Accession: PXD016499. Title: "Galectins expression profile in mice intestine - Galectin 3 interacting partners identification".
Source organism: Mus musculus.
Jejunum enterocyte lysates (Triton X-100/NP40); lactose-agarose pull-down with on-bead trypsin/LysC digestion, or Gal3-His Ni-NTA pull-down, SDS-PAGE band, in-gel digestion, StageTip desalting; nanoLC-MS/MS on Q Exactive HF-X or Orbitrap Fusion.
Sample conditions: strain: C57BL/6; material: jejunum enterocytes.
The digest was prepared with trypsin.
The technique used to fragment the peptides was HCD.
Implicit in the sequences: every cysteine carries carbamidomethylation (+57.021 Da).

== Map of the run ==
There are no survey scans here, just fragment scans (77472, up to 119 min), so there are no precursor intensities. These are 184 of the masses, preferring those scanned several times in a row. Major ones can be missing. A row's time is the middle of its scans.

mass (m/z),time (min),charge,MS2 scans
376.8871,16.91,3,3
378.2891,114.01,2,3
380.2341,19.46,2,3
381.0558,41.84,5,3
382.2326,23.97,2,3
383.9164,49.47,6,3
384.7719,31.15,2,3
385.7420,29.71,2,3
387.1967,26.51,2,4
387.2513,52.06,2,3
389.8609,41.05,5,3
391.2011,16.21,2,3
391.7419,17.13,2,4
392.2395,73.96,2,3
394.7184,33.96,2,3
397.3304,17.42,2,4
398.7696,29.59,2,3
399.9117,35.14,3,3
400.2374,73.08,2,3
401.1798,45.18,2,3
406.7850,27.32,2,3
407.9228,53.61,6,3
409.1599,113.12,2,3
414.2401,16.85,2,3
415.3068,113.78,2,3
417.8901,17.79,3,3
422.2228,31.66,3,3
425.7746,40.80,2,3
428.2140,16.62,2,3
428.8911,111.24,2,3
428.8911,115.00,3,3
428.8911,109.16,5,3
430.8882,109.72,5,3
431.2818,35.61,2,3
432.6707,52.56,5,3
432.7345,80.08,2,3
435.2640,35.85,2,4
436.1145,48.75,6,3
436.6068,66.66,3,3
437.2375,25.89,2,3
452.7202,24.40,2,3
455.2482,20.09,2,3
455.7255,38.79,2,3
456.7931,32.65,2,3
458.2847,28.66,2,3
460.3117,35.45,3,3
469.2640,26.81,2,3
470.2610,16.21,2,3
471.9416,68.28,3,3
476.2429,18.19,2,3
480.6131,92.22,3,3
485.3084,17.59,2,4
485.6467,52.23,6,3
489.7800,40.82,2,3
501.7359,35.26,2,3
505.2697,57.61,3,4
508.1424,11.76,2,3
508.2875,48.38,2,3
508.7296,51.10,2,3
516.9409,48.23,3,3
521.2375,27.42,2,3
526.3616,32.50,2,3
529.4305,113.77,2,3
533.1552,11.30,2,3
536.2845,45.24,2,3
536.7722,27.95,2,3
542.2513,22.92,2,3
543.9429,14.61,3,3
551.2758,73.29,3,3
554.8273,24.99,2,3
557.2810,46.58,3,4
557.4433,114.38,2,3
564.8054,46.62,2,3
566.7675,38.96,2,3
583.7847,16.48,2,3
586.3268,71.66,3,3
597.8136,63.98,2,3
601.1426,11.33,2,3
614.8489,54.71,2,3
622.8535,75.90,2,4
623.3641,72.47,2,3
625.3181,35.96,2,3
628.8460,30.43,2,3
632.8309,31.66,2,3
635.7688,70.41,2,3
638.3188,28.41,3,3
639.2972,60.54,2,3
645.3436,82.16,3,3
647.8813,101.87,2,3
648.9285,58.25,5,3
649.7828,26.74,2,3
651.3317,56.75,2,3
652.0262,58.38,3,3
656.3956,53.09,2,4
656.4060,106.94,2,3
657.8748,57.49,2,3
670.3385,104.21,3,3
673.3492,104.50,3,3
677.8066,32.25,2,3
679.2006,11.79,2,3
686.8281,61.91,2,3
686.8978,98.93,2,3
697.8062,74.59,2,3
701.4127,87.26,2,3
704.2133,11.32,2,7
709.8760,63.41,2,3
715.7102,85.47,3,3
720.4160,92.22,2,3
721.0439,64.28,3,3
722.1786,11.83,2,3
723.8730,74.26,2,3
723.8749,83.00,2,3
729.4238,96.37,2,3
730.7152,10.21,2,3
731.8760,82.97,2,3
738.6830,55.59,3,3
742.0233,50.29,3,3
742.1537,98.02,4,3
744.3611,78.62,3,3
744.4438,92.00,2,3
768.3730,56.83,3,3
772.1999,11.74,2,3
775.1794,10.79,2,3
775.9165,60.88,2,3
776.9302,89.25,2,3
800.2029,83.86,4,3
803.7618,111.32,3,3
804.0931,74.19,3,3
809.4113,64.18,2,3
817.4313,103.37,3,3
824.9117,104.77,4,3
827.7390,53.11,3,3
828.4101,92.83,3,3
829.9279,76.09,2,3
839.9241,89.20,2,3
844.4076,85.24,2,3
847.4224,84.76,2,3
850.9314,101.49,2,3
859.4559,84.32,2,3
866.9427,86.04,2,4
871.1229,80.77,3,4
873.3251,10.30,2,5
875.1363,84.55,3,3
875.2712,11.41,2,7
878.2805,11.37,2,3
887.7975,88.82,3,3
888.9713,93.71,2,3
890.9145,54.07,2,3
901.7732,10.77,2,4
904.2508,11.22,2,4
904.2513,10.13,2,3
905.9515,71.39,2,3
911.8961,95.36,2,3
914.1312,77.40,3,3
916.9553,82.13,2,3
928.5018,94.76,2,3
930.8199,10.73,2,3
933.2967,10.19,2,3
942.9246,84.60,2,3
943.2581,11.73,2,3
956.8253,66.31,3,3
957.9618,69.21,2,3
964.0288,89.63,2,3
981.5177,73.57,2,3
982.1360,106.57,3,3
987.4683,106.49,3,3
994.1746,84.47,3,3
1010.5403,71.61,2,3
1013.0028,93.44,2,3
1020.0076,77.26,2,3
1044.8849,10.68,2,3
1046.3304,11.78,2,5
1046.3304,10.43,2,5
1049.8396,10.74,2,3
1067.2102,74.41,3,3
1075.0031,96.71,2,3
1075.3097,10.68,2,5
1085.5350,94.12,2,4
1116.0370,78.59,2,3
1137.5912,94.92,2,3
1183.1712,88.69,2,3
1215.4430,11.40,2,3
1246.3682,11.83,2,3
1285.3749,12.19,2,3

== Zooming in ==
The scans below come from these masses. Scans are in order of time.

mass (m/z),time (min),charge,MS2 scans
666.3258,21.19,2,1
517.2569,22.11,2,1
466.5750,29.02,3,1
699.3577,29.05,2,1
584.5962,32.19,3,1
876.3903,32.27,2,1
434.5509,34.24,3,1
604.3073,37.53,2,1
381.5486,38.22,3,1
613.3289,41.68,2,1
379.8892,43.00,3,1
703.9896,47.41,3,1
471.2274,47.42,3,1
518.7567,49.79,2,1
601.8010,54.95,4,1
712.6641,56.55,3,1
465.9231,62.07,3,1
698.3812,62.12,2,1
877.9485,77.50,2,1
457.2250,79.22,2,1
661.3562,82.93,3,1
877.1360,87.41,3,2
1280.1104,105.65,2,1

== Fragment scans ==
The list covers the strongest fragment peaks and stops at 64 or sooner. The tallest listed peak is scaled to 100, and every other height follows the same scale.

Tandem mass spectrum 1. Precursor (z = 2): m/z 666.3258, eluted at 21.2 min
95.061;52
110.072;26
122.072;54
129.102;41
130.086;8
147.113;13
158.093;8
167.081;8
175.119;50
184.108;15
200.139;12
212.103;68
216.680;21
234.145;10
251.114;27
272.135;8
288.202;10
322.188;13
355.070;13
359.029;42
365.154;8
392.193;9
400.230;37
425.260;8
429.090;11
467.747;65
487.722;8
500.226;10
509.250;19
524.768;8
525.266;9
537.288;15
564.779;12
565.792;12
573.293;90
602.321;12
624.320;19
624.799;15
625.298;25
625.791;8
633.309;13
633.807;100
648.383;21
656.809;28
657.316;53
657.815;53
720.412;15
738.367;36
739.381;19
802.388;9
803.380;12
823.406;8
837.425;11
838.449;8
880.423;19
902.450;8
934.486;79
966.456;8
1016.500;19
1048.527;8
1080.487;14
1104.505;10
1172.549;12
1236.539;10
Peptide: GEPNPVNSHPQR
Confidence: secure
Annotated peaks: immonium H (110.072) | y1-NH3+ (158.093) | y1+ (175.119) | y3+ (400.230) | y8++ (467.747) | y9++ (524.768) | y9++ M+1 (525.266) | y4+ (537.288) | y10-NH3++ (564.779) | y10++ (573.293) | y5+ (624.320) | parent-H2O++ (657.316) | parent-NH3++ (657.815) | y6+ (738.367) | y7+ (837.425) | y8+ (934.486) | y9+ (1048.527)

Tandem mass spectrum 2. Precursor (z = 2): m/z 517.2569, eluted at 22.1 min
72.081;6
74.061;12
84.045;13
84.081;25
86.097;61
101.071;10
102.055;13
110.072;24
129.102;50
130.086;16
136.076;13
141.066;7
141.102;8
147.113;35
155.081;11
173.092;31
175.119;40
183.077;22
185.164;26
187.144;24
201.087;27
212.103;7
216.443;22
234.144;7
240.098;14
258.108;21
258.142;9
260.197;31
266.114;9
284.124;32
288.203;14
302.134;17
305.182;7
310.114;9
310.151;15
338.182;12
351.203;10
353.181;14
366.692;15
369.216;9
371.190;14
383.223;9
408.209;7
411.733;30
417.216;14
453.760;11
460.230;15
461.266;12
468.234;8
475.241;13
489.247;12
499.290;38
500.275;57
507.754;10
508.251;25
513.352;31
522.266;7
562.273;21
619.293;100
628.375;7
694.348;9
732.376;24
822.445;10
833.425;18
Peptide: EATLGSHYR
Confidence: secure
Annotated peaks: immonium T (74.061) | immonium E-H2O (84.045) | immonium L/I (86.097) | a1+ (102.055) | immonium H (110.072) | immonium Y (136.076) | a2+ (173.092) | y1+ (175.119) | b2-H2O+ (183.077) | b2+ (201.087) | internal LGS (258.142) | b3-H2O+ (284.124) | b3+ (302.134) | y5++ (310.151) | y2+ (338.182) | y6++ (366.692) | y7-H2O++ (408.209) | y7++ (417.216) | y3+ (475.241) | parent-H2O++ (508.251) | y4+ (562.273) | y5+ (619.293) | y6+ (732.376) | y7+ (833.425)

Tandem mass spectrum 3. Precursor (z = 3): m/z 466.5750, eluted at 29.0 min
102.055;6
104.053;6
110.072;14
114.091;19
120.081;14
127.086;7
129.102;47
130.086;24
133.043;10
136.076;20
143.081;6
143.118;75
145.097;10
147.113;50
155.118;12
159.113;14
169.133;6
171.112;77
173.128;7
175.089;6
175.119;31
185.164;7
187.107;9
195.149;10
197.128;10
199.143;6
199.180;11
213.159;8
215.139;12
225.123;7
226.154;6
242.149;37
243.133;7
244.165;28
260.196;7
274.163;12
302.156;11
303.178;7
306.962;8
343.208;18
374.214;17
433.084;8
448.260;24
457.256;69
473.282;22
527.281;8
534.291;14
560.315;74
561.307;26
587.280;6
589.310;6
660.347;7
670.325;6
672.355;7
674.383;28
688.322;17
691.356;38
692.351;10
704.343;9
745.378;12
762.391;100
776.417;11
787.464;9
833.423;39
Peptide: LGCPSVEKPGEPK
Confidence: secure
Annotated peaks: immonium E (102.055) | y1-H2O+ (129.102) | y1-NH3+ (130.086) | immonium C(cam) (133.043) | a2+ (143.118) | y1+ (147.113) | b2+ (171.112) | y3++ (187.107) | y2-H2O+ (226.154) | y2+ (244.165) | y5+ (527.281) | y10++ (534.291)

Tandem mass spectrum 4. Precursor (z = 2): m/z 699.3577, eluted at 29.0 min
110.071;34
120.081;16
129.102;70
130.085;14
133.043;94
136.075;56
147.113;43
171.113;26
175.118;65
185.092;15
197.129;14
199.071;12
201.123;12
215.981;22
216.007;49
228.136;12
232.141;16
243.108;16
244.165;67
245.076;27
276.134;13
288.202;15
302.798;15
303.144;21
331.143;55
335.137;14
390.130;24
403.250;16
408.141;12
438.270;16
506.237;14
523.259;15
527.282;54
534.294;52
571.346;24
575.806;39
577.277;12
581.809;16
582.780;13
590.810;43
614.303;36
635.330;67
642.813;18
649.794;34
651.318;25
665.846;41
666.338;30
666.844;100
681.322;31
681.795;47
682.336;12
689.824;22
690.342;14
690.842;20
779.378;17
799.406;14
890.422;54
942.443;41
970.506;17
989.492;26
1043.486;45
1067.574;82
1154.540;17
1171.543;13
Same neutral mass as scan 3, at another charge and at about the same time. The peaks in common include that scan's b2+, y1+, y2+, y5+ and y10++.
Peptide: LGCPSVEKPGEPK
Confidence: secure
Annotated peaks: y1-H2O+ (129.102) | y1-NH3+ (130.085) | immonium C(cam) (133.043) | y1+ (147.113) | b2+ (171.113) | y2+ (244.165) | a3+ (303.144) | b3+ (331.143) | y5+ (527.282) | y10++ (534.294) | b6+ (614.303) | y12++ (642.813) | parent-NH3++ (690.842) | y10+ (1067.574) | b11+ (1154.540)
Apparently also in the isolation window: INQTYQQQYGR (2+), giving y1+ (175.118) | b2+ (228.136) | y2+ (232.141) | y4+ (523.259) | y5+ (651.318) | y6+ (779.378) | y7+ (942.443) | y8+ (1043.486) | y9+ (1171.543)

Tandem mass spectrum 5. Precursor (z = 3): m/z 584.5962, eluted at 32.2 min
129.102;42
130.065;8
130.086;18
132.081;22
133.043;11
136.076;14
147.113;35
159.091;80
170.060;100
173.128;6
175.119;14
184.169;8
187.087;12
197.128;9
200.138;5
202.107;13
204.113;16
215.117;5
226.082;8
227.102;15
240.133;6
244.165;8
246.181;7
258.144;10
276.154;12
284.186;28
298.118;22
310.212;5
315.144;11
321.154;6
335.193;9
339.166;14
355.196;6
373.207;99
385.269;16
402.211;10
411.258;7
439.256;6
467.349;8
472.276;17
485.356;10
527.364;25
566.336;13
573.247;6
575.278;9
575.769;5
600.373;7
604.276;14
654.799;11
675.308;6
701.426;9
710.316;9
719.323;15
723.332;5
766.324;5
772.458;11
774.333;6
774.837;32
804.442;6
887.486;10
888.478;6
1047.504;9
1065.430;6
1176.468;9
Peptide: WQETCCDATKVPEK
Confidence: secure
Annotated peaks: y1-H2O+ (129.102) | y1-NH3+ (130.086) | immonium C(cam) (133.043) | y1+ (147.113) | immonium W (159.091) | internal VP (197.128) | internal PE (227.102) | y2-H2O+ (258.144) | y2+ (276.154) | b2-NH3+ (298.118) | b2+ (315.144) | y3-H2O+ (355.196) | y3+ (373.207) | y4+ (472.276) | y5+ (600.373) | y10++ (604.276) | y11++ (654.799) | y6+ (701.426) | y12-H2O++ (710.316) | y12++ (719.323) | y7+ (772.458) | y13-H2O++ (774.333) | y13-NH3++ (774.837) | y8+ (887.486) | y9+ (1047.504)

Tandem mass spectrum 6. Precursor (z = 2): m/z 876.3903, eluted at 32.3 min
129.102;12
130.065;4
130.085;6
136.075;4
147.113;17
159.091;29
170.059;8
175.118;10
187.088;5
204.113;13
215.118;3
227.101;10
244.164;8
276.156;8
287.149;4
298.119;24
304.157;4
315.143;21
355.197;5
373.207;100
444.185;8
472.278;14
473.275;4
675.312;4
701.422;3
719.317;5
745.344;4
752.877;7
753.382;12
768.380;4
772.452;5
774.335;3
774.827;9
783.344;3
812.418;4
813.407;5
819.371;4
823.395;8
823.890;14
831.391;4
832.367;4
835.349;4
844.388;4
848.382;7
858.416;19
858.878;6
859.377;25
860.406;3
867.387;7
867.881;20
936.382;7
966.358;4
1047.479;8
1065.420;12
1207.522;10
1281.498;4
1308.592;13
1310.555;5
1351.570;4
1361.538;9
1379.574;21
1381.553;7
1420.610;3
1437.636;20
Same neutral mass as scan 5, at another charge and at about the same time. The peaks in common include that scan's b2+, y1+, y2+, y3+, y4+, y6+, y7+ and y12++.
Peptide: WQETCCDATKVPEK
Confidence: secure
Annotated peaks: y1-H2O+ (129.102) | y1-NH3+ (130.085) | y1+ (147.113) | immonium W (159.091) | internal PE (227.101) | y2+ (276.156) | a2+ (287.149) | b2-NH3+ (298.119) | b2+ (315.143) | y3-H2O+ (355.197) | y3+ (373.207) | b3+ (444.185) | y4+ (472.278) | y6+ (701.422) | y12++ (719.317) | y7+ (772.452) | y13-H2O++ (774.335) | y13-NH3++ (774.827) | y13++ (783.344) | parent-H2O++ (867.387) | parent-NH3++ (867.881) | y10+ (1207.522) | y11+ (1308.592) | a11+ (1351.570) | b11-H2O+ (1361.538) | b11+ (1379.574) | y12-NH3+ (1420.610) | y12+ (1437.636)

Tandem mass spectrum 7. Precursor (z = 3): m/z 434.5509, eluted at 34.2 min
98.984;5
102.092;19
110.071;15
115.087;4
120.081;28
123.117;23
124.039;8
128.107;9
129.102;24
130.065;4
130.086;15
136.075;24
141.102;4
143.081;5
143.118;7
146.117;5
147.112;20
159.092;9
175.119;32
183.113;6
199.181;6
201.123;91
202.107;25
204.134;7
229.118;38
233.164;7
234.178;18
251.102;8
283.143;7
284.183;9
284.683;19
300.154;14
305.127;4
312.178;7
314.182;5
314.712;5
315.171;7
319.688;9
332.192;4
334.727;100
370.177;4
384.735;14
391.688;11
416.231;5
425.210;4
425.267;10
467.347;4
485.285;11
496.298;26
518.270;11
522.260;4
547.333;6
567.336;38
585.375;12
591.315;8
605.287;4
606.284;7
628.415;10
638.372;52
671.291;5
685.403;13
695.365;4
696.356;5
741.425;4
Peptide: GQHYANIWQGK
Confidence: probable
Annotated peaks: immonium H (110.071) | y1-H2O+ (129.102) | y1-NH3+ (130.086) | immonium Y (136.075) | y1+ (147.112) | immonium W (159.092) | y2+ (204.134) | y3-H2O+ (314.182) | y3-NH3+ (315.171) | y3+ (332.192) | y4+ (518.270) | b6+ (671.291)

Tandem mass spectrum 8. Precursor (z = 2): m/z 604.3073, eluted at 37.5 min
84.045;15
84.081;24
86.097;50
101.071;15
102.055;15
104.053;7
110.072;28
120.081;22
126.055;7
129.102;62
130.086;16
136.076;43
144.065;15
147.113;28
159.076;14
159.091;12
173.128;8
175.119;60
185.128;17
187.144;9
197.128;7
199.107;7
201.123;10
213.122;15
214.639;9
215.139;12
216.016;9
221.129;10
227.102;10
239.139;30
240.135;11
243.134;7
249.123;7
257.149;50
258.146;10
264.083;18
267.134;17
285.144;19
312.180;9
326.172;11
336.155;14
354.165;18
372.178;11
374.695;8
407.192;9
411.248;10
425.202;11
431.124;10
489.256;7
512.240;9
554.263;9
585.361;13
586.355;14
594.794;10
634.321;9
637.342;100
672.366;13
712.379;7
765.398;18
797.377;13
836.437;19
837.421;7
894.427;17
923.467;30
Peptide: (ac)-ELSAQPEVHR
Confidence: outside chance
Annotated peaks: immonium E-H2O (84.045) | immonium L/I (86.097) | immonium Q (101.071) | immonium E (102.055) | immonium H (110.072) | a1+ (144.065) | internal SA (159.076) | internal LS-CO (173.128) | y1+ (175.119) | internal PE-CO (199.107) | internal LS (201.123) | internal PE (227.102) | a2+ (257.149) | b2-H2O+ (267.134) | b2+ (285.144) | y2+ (312.180) | internal PEV (326.172) | b3-H2O+ (354.165) | b3+ (372.178) | y6-NH3++ (374.695) | y3+ (411.248) | b4-H2O+ (425.202) | y5+ (637.342) | y6+ (765.398) | b7+ (797.377) | y7+ (836.437) | y8+ (923.467)

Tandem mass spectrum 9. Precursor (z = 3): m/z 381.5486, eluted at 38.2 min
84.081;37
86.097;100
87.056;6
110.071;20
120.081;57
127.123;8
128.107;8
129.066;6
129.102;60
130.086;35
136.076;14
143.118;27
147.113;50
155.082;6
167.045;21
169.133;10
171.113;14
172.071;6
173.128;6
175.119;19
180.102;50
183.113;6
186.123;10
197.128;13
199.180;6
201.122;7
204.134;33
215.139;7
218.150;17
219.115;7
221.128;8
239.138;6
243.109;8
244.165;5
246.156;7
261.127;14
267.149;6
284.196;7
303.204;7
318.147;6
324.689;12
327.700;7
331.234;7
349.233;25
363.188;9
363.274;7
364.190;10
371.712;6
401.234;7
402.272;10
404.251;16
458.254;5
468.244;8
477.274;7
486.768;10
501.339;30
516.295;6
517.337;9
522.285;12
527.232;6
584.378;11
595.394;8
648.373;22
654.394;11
Peptide: VAGNFHITVGK
Confidence: secure
Annotated peaks: immonium K-NH3 (84.081) | immonium L/I (86.097) | immonium N (87.056) | immonium H (110.071) | immonium F (120.081) | internal AG (129.066) | y1-H2O+ (129.102) | y1-NH3+ (130.086) | a2+ (143.118) | y1+ (147.113) | b2+ (171.113) | internal GN (172.071) | internal TV-CO (173.128) | internal TV-H2O (183.113) | y2-H2O+ (186.123) | internal IT-H2O (197.128) | internal TV (201.122) | y2+ (204.134) | internal IT (215.139) | internal AGN (243.109) | y3+ (303.204) | y6++ (327.700) | y7++ (401.234) | y4+ (404.251) | y8++ (458.254) | y9++ (486.768) | y5+ (517.337) | y10++ (522.285) | y6+ (654.394)
Apparently also in the isolation window: LM(ox)VALAK (2+), giving y2+ (218.150) | b2+ (261.127) | y3+ (331.234) | y4+ (402.272) | y5+ (501.339) | y6+ (648.373)

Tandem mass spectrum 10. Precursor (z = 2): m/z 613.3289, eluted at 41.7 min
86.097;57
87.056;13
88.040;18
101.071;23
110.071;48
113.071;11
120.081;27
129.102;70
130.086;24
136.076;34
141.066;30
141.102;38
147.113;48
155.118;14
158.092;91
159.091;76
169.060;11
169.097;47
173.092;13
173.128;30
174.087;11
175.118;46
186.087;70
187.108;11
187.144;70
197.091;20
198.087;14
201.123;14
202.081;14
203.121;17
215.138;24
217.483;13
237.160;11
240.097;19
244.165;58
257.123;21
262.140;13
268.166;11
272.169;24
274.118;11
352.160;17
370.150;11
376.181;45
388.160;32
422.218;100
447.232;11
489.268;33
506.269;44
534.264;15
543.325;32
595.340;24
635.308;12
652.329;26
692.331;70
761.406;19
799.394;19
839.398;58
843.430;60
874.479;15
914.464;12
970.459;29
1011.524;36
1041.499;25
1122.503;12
Peptide: TLPAPNQDTLR
Confidence: probable
Annotated peaks: immonium L/I (86.097) | immonium N (87.056) | immonium D (88.040) | immonium Q (101.071) | y1-NH3+ (158.092) | y1+ (175.118) | a2+ (187.144) | b2+ (215.138) | y7++ (422.218) | y7+ (843.430) | y8+ (914.464) | y9+ (1011.524)
Apparently also in the isolation window: NAAGNFYINDK (2+), giving y1+ (147.113) | b2+ (186.087) | b3+ (257.123) | y2+ (262.140) | y3+ (376.181) | y4+ (489.268) | y5+ (652.329) | y6+ (799.394) | y8+ (970.459) | y9+ (1041.499)

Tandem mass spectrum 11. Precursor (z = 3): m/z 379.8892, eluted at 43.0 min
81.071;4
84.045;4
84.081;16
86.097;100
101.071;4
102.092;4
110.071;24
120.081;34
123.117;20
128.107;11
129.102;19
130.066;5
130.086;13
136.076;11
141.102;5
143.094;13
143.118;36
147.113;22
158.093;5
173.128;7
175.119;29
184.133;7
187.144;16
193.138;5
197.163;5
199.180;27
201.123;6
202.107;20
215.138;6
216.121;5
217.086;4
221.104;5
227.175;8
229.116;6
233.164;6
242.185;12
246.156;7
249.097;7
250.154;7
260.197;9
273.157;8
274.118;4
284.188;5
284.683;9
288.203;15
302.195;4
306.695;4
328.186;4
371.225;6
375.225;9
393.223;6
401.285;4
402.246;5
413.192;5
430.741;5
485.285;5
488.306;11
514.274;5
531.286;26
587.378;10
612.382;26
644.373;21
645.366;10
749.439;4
Peptide: LFQHPNILR
Confidence: secure
Annotated peaks: immonium Q-NH3 (84.045) | immonium L/I (86.097) | immonium Q (101.071) | immonium H (110.071) | immonium F (120.081) | y1-NH3+ (158.093) | y1+ (175.119) | a2+ (233.164) | y2+ (288.203) | y5++ (306.695) | y6++ (375.225) | y3+ (401.285) | internal FQH (413.192) | y7-NH3++ (430.741) | y5+ (612.382) | y6+ (749.439)

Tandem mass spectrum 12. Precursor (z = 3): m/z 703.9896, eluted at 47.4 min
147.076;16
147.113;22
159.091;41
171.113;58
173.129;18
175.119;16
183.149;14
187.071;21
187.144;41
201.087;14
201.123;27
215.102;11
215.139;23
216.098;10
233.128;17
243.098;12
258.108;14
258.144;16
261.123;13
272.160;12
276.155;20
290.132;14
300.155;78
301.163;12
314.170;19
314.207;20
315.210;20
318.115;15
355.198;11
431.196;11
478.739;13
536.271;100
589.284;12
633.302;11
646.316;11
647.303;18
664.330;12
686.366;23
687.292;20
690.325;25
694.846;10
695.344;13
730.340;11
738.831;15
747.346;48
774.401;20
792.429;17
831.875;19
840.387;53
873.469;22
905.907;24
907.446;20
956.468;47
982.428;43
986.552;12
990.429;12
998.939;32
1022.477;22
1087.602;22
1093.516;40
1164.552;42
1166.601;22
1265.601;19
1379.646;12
Peptide: LGEMWNNTAADDKQPYEK
Confidence: secure
Annotated peaks: y1+ (147.113) | immonium W (159.091) | b2+ (171.113) | internal GE (187.071) | internal NT (216.098) | internal PY-CO (233.128) | internal AAD (258.108) | y2-H2O+ (258.144) | internal PY (261.123) | a3+ (272.160) | y2+ (276.155) | b3+ (300.155) | b4+ (431.196) | y4+ (536.271) | y11++ (633.302) | y5-H2O+ (646.316) | y5-NH3+ (647.303) | y5+ (664.330) | y12++ (690.325) | y13-NH3++ (738.831) | y13++ (747.346) | y6+ (792.429) | y14-NH3++ (831.875) | y14++ (840.387) | y15++ (905.907) | y7+ (907.446) | b17++ (982.428) | y17-NH3++ (990.429) | y17++ (998.939) | y8+ (1022.477) | y9+ (1093.516) | y10+ (1164.552) | y11+ (1265.601) | y12+ (1379.646)

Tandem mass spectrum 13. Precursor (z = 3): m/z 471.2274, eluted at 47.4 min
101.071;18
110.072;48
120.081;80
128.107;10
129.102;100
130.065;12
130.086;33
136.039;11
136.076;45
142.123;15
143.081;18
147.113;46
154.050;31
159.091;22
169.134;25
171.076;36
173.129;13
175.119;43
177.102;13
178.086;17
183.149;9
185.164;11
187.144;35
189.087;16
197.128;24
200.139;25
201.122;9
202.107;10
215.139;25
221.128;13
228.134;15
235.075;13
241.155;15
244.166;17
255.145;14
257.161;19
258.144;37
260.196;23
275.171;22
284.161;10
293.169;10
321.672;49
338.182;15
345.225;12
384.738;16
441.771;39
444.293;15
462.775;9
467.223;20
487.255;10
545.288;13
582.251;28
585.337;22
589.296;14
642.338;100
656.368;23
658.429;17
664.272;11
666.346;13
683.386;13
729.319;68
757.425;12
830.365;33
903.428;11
Peptide: SM(ox)GFIGHYLDQK
Confidence: probable
Annotated peaks: immonium Q (101.071) | immonium H (110.072) | immonium F (120.081) | y1-H2O+ (129.102) | y1-NH3+ (130.086) | immonium Y (136.076) | y1+ (147.113) | b2-CH4SO+ (171.076) | b2+ (235.075) | y2-H2O+ (257.161) | y2-NH3+ (258.144) | y2+ (275.171) | y8++ (487.255) | y10++ (589.296) | y5+ (666.346)

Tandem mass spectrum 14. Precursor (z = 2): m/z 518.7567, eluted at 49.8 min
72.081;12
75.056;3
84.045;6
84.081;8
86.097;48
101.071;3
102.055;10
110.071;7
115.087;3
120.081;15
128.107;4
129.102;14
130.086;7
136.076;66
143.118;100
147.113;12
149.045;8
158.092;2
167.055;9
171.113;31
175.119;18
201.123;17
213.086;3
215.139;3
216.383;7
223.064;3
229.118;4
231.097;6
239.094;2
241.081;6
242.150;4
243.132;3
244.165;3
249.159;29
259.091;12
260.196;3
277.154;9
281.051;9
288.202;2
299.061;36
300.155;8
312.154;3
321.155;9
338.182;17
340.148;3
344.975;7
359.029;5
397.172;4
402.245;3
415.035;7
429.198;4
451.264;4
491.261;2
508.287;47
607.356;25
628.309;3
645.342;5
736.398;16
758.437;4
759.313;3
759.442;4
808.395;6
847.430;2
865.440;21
Peptide: no confident match

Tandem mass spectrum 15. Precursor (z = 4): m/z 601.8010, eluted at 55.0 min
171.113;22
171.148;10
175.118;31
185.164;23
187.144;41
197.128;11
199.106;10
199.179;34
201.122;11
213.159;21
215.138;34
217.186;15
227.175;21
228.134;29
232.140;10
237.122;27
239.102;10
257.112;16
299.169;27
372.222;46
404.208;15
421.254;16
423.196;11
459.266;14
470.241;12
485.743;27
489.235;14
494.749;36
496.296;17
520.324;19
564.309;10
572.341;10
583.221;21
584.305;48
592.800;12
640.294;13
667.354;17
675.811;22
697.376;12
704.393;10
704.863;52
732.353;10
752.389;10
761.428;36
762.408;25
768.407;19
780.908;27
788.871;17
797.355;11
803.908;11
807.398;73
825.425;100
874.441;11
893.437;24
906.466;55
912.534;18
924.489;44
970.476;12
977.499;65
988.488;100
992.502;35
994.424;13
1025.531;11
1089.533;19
Peptide: not identified

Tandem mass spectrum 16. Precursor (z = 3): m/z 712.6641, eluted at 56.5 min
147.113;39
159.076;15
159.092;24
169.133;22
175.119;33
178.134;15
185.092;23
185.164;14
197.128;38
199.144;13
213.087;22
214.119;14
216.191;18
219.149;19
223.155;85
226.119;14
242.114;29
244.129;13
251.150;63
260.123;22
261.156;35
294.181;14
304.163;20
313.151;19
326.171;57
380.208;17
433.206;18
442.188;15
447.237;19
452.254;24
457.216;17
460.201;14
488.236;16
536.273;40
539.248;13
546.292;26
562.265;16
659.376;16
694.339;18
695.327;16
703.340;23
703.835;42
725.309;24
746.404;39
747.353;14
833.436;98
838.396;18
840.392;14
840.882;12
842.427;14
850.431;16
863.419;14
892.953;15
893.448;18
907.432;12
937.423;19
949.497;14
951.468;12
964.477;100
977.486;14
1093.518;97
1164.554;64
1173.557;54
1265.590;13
Against scan 12, the neutral mass is about 26.02 Da heavier. Shared peaks include that scan's y1+, y4+, y9+, y10+, y11+, y13++ and y14++. Shifted by that mass: scan 12's b3+ to 326.171, b4+ to 457.216.
Peptide: (+26)-LGEMWNNTAADDKQPYEK
Confidence: probable
Annotated peaks: y1+ (147.113) | immonium W (159.092) | a2+ (169.133) | b2+ (197.128) | internal TAA-H2O (226.119) | internal TAA (244.129) | y4-NH3++ (260.123) | b3+ (326.171) | b4+ (457.216) | y4+ (536.273) | y13++ (747.353) | y14++ (840.392) | b15-NH3++ (840.882) | y9+ (1093.518) | y10+ (1164.554) | y11+ (1265.590)

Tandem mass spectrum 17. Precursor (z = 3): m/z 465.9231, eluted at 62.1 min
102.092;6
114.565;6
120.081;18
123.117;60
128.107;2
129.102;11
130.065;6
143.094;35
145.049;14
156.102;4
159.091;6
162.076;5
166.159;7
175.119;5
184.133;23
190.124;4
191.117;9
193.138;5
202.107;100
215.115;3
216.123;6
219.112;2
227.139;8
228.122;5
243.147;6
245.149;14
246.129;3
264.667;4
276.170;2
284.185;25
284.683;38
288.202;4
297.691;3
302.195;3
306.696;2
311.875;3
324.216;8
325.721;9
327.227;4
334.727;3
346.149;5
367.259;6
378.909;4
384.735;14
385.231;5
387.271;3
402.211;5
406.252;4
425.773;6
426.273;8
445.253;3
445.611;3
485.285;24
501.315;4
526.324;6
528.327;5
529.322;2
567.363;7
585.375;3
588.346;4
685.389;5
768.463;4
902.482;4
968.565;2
Peptide: AFFKGAWSNVLR
Confidence: probable
Annotated peaks: immonium F (120.081) | immonium W (159.091) | y1+ (175.119) | a2+ (191.117) | b2+ (219.112) | y2+ (288.202) | y3+ (387.271) | y4+ (501.315) | y5+ (588.346) | y8+ (902.482)

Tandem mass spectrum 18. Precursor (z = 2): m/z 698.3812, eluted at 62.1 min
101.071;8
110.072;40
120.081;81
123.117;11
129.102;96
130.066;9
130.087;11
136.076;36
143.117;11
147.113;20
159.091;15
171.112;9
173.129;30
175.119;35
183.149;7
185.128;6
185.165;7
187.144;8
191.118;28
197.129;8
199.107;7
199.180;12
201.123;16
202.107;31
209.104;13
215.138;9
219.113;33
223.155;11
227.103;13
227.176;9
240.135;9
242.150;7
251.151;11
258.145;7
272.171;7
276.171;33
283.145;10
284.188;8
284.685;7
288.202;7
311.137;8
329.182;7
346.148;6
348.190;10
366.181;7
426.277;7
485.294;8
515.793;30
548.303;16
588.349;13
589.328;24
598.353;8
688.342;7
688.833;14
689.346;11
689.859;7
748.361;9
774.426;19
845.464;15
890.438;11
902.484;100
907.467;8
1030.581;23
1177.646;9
The same neutral mass as scan 17, at another charge and at about the same time. Shared peaks include scan 17's b2+, y1+, y2+, y5+ and y8+.
Peptide: AFFKGAWSNVLR
Confidence: secure
Annotated peaks: immonium F (120.081) | immonium W (159.091) | y1+ (175.119) | a2+ (191.118) | b2+ (219.113) | internal FK (276.171) | y2+ (288.202) | b3+ (366.181) | y9++ (515.793) | y5+ (588.349) | y10++ (589.328) | y6+ (774.426) | y7+ (845.464) | y8+ (902.484) | y9+ (1030.581) | y10+ (1177.646)

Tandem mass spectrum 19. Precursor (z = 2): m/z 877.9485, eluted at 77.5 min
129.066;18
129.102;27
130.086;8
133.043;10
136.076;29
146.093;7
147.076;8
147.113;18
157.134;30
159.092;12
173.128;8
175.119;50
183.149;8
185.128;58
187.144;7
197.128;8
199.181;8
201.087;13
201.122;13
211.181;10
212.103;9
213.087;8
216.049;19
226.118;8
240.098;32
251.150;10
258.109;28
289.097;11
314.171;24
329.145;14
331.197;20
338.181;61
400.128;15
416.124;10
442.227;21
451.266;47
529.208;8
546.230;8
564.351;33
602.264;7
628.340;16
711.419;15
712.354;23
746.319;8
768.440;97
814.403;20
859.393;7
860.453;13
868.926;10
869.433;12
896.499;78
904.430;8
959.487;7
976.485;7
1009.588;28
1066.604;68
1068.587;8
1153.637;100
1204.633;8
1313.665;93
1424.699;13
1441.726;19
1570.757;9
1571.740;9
Peptide: LAEQCSGLQGFLIYR
Confidence: secure
Annotated peaks: immonium C(cam) (133.043) | immonium Y (136.076) | a2+ (157.134) | y1+ (175.119) | b2+ (185.128) | internal AE (201.087) | internal EQ-H2O (240.098) | internal EQ (258.109) | internal QC (289.097) | b3+ (314.171) | internal AEQ (329.145) | y2+ (338.181) | b4+ (442.227) | y3+ (451.266) | y4+ (564.351) | b5+ (602.264) | y5+ (711.419) | y12-H2O++ (712.354) | b7+ (746.319) | y6+ (768.440) | b8+ (859.393) | parent-NH3++ (869.433) | y7+ (896.499) | y8+ (1009.588) | y9+ (1066.604) | y10+ (1153.637) | y11+ (1313.665) | y12-NH3+ (1424.699) | y12+ (1441.726) | y13+ (1570.757)

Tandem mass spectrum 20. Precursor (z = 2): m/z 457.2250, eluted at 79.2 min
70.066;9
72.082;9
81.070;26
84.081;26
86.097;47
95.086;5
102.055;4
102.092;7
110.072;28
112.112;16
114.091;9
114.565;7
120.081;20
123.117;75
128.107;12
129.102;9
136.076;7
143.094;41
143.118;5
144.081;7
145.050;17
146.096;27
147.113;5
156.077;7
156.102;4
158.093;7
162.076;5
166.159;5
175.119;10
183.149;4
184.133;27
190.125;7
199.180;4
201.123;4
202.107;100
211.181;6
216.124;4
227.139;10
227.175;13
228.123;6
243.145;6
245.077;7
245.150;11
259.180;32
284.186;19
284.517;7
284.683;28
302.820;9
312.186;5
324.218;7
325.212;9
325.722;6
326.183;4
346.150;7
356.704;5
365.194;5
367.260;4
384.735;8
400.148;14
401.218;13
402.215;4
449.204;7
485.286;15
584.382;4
Peptide: (+26)-LFNIHED
Confidence: outside chance
Annotated peaks: immonium L/I (86.097) | immonium E (102.055) | immonium H (110.072) | a1+ (112.112) | immonium F (120.081) | y2-H2O+ (245.077) | a2+ (259.180) | b5++ (326.183) | internal NIH (365.194) | y3+ (400.148) | b3+ (401.218)

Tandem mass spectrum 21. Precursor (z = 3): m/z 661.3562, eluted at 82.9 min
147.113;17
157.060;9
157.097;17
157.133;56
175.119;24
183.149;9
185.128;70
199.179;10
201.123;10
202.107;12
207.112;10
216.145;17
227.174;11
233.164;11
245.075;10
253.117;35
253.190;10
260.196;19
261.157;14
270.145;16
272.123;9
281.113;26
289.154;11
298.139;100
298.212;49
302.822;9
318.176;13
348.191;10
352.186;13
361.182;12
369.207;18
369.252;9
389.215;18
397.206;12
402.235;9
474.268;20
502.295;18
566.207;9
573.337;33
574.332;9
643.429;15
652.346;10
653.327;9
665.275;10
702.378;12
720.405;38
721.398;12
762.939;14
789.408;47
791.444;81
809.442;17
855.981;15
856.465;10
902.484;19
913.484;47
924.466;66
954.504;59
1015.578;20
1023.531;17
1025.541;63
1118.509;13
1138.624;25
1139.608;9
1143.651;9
Peptide: GVDEGPNGLKLISEVIGER
Confidence: secure
Annotated peaks: b2+ (157.097) | y1+ (175.119) | b3+ (272.123) | y3+ (361.182) | y4+ (474.268) | y5+ (573.337) | y6+ (702.378) | y14++ (762.939) | y7+ (789.408) | y15++ (791.444) | y16++ (855.981) | y8+ (902.484) | y17++ (913.484) | y18-NH3++ (954.504) | y9+ (1015.578)
Apparently also in the isolation window: ALLAYAFALAGNK (2+), giving y1+ (147.113) | b2+ (185.128) | y2+ (261.157) | b3+ (298.212) | y3+ (318.176) | y4+ (389.215) | y5+ (502.295) | y7+ (720.405) | y10+ (1025.541) | y11+ (1138.624)

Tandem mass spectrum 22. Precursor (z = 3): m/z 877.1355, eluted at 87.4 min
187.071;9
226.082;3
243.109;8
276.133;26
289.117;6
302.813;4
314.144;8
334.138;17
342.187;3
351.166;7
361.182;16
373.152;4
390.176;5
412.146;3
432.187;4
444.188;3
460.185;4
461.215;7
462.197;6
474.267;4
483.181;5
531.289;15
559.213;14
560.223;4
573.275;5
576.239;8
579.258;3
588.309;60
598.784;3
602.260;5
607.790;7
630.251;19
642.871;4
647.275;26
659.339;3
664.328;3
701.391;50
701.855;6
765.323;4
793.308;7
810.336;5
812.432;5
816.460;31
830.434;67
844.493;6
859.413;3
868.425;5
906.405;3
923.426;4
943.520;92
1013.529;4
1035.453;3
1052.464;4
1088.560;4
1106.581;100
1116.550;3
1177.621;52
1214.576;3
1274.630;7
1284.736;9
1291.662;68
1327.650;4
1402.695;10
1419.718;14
Peptide: AVAWLHDHAGSSIPMLVQAANSLLK
Confidence: uncertain
Annotated peaks: b11++ (573.275) | b12-H2O++ (607.790) | y12++ (642.871) | b13-H2O++ (664.328) | y8+ (844.493) | b12-H2O+ (1214.576) | y12+ (1284.736) | b13-H2O+ (1327.650)
Apparently also in the isolation window: DAFQNAYLELGGLGER (2+), giving b2+ (187.071) | b3+ (334.138) | y3+ (361.182) | b4+ (462.197) | y4+ (474.267) | y5+ (531.289) | b5+ (576.239) | y6+ (588.309) | b6+ (647.275) | y7+ (701.391) | y8+ (830.434) | b8+ (923.426) | y9+ (943.520) | b9+ (1052.464) | y10+ (1106.581) | y11+ (1177.621) | y12+ (1291.662) | y13+ (1419.718)

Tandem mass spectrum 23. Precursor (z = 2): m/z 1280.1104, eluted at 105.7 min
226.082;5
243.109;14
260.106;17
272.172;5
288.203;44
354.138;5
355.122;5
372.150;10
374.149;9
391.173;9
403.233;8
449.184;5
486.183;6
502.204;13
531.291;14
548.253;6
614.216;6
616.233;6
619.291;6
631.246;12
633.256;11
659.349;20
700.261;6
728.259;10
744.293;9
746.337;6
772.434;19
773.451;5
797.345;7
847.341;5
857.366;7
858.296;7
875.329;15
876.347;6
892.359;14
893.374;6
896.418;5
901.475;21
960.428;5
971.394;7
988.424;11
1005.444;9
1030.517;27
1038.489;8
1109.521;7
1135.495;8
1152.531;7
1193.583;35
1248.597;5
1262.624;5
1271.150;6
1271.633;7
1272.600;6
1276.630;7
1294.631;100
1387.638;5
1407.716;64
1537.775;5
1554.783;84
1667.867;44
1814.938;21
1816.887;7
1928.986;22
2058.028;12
Peptide: MQNQENFLFITYEELQQDLR
Confidence: secure
Annotated peaks: internal QN (243.109) | b2+ (260.106) | y2+ (288.203) | internal NQE (372.150) | b3+ (374.149) | y3+ (403.233) | b4+ (502.204) | y4+ (531.291) | b5+ (631.246) | y5+ (659.349) | b6-NH3+ (728.259) | y6+ (772.434) | b7-NH3+ (875.329) | b7+ (892.359) | y7+ (901.475) | b8-NH3+ (988.424) | b8+ (1005.444) | y8+ (1030.517) | b9-NH3+ (1135.495) | b9+ (1152.531) | y9+ (1193.583) | y10-H2O+ (1276.630) | y10+ (1294.631) | y11+ (1407.716) | y12-NH3+ (1537.775) | y12+ (1554.783) | y13+ (1667.867) | y14+ (1814.938) | y15+ (1928.986) | y16+ (2058.028)

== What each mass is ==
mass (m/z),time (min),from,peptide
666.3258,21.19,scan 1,GEPNPVNSHPQR
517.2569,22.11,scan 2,EATLGSHYR
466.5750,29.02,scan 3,LGCPSVEKPGEPK
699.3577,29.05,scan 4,LGCPSVEKPGEPK
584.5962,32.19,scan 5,WQETCCDATKVPEK
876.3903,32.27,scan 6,WQETCCDATKVPEK
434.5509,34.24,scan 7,GQHYANIWQGK
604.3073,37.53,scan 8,(ac)-ELSAQPEVHR (only a guess)
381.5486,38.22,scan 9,VAGNFHITVGK
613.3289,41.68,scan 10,TLPAPNQDTLR
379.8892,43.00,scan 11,LFQHPNILR
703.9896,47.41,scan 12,LGEMWNNTAADDKQPYEK
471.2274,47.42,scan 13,SM(ox)GFIGHYLDQK
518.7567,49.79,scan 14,unknown
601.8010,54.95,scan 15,unknown
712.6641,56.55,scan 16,(+26)-LGEMWNNTAADDKQPYEK
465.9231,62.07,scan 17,AFFKGAWSNVLR
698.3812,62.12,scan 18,AFFKGAWSNVLR
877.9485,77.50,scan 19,LAEQCSGLQGFLIYR
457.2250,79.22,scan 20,(+26)-LFNIHED (only a guess)
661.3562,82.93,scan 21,GVDEGPNGLKLISEVIGER
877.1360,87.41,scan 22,AVAWLHDHAGSSIPMLVQAANSLLK (uncertain)
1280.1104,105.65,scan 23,MQNQENFLFITYEELQQDLR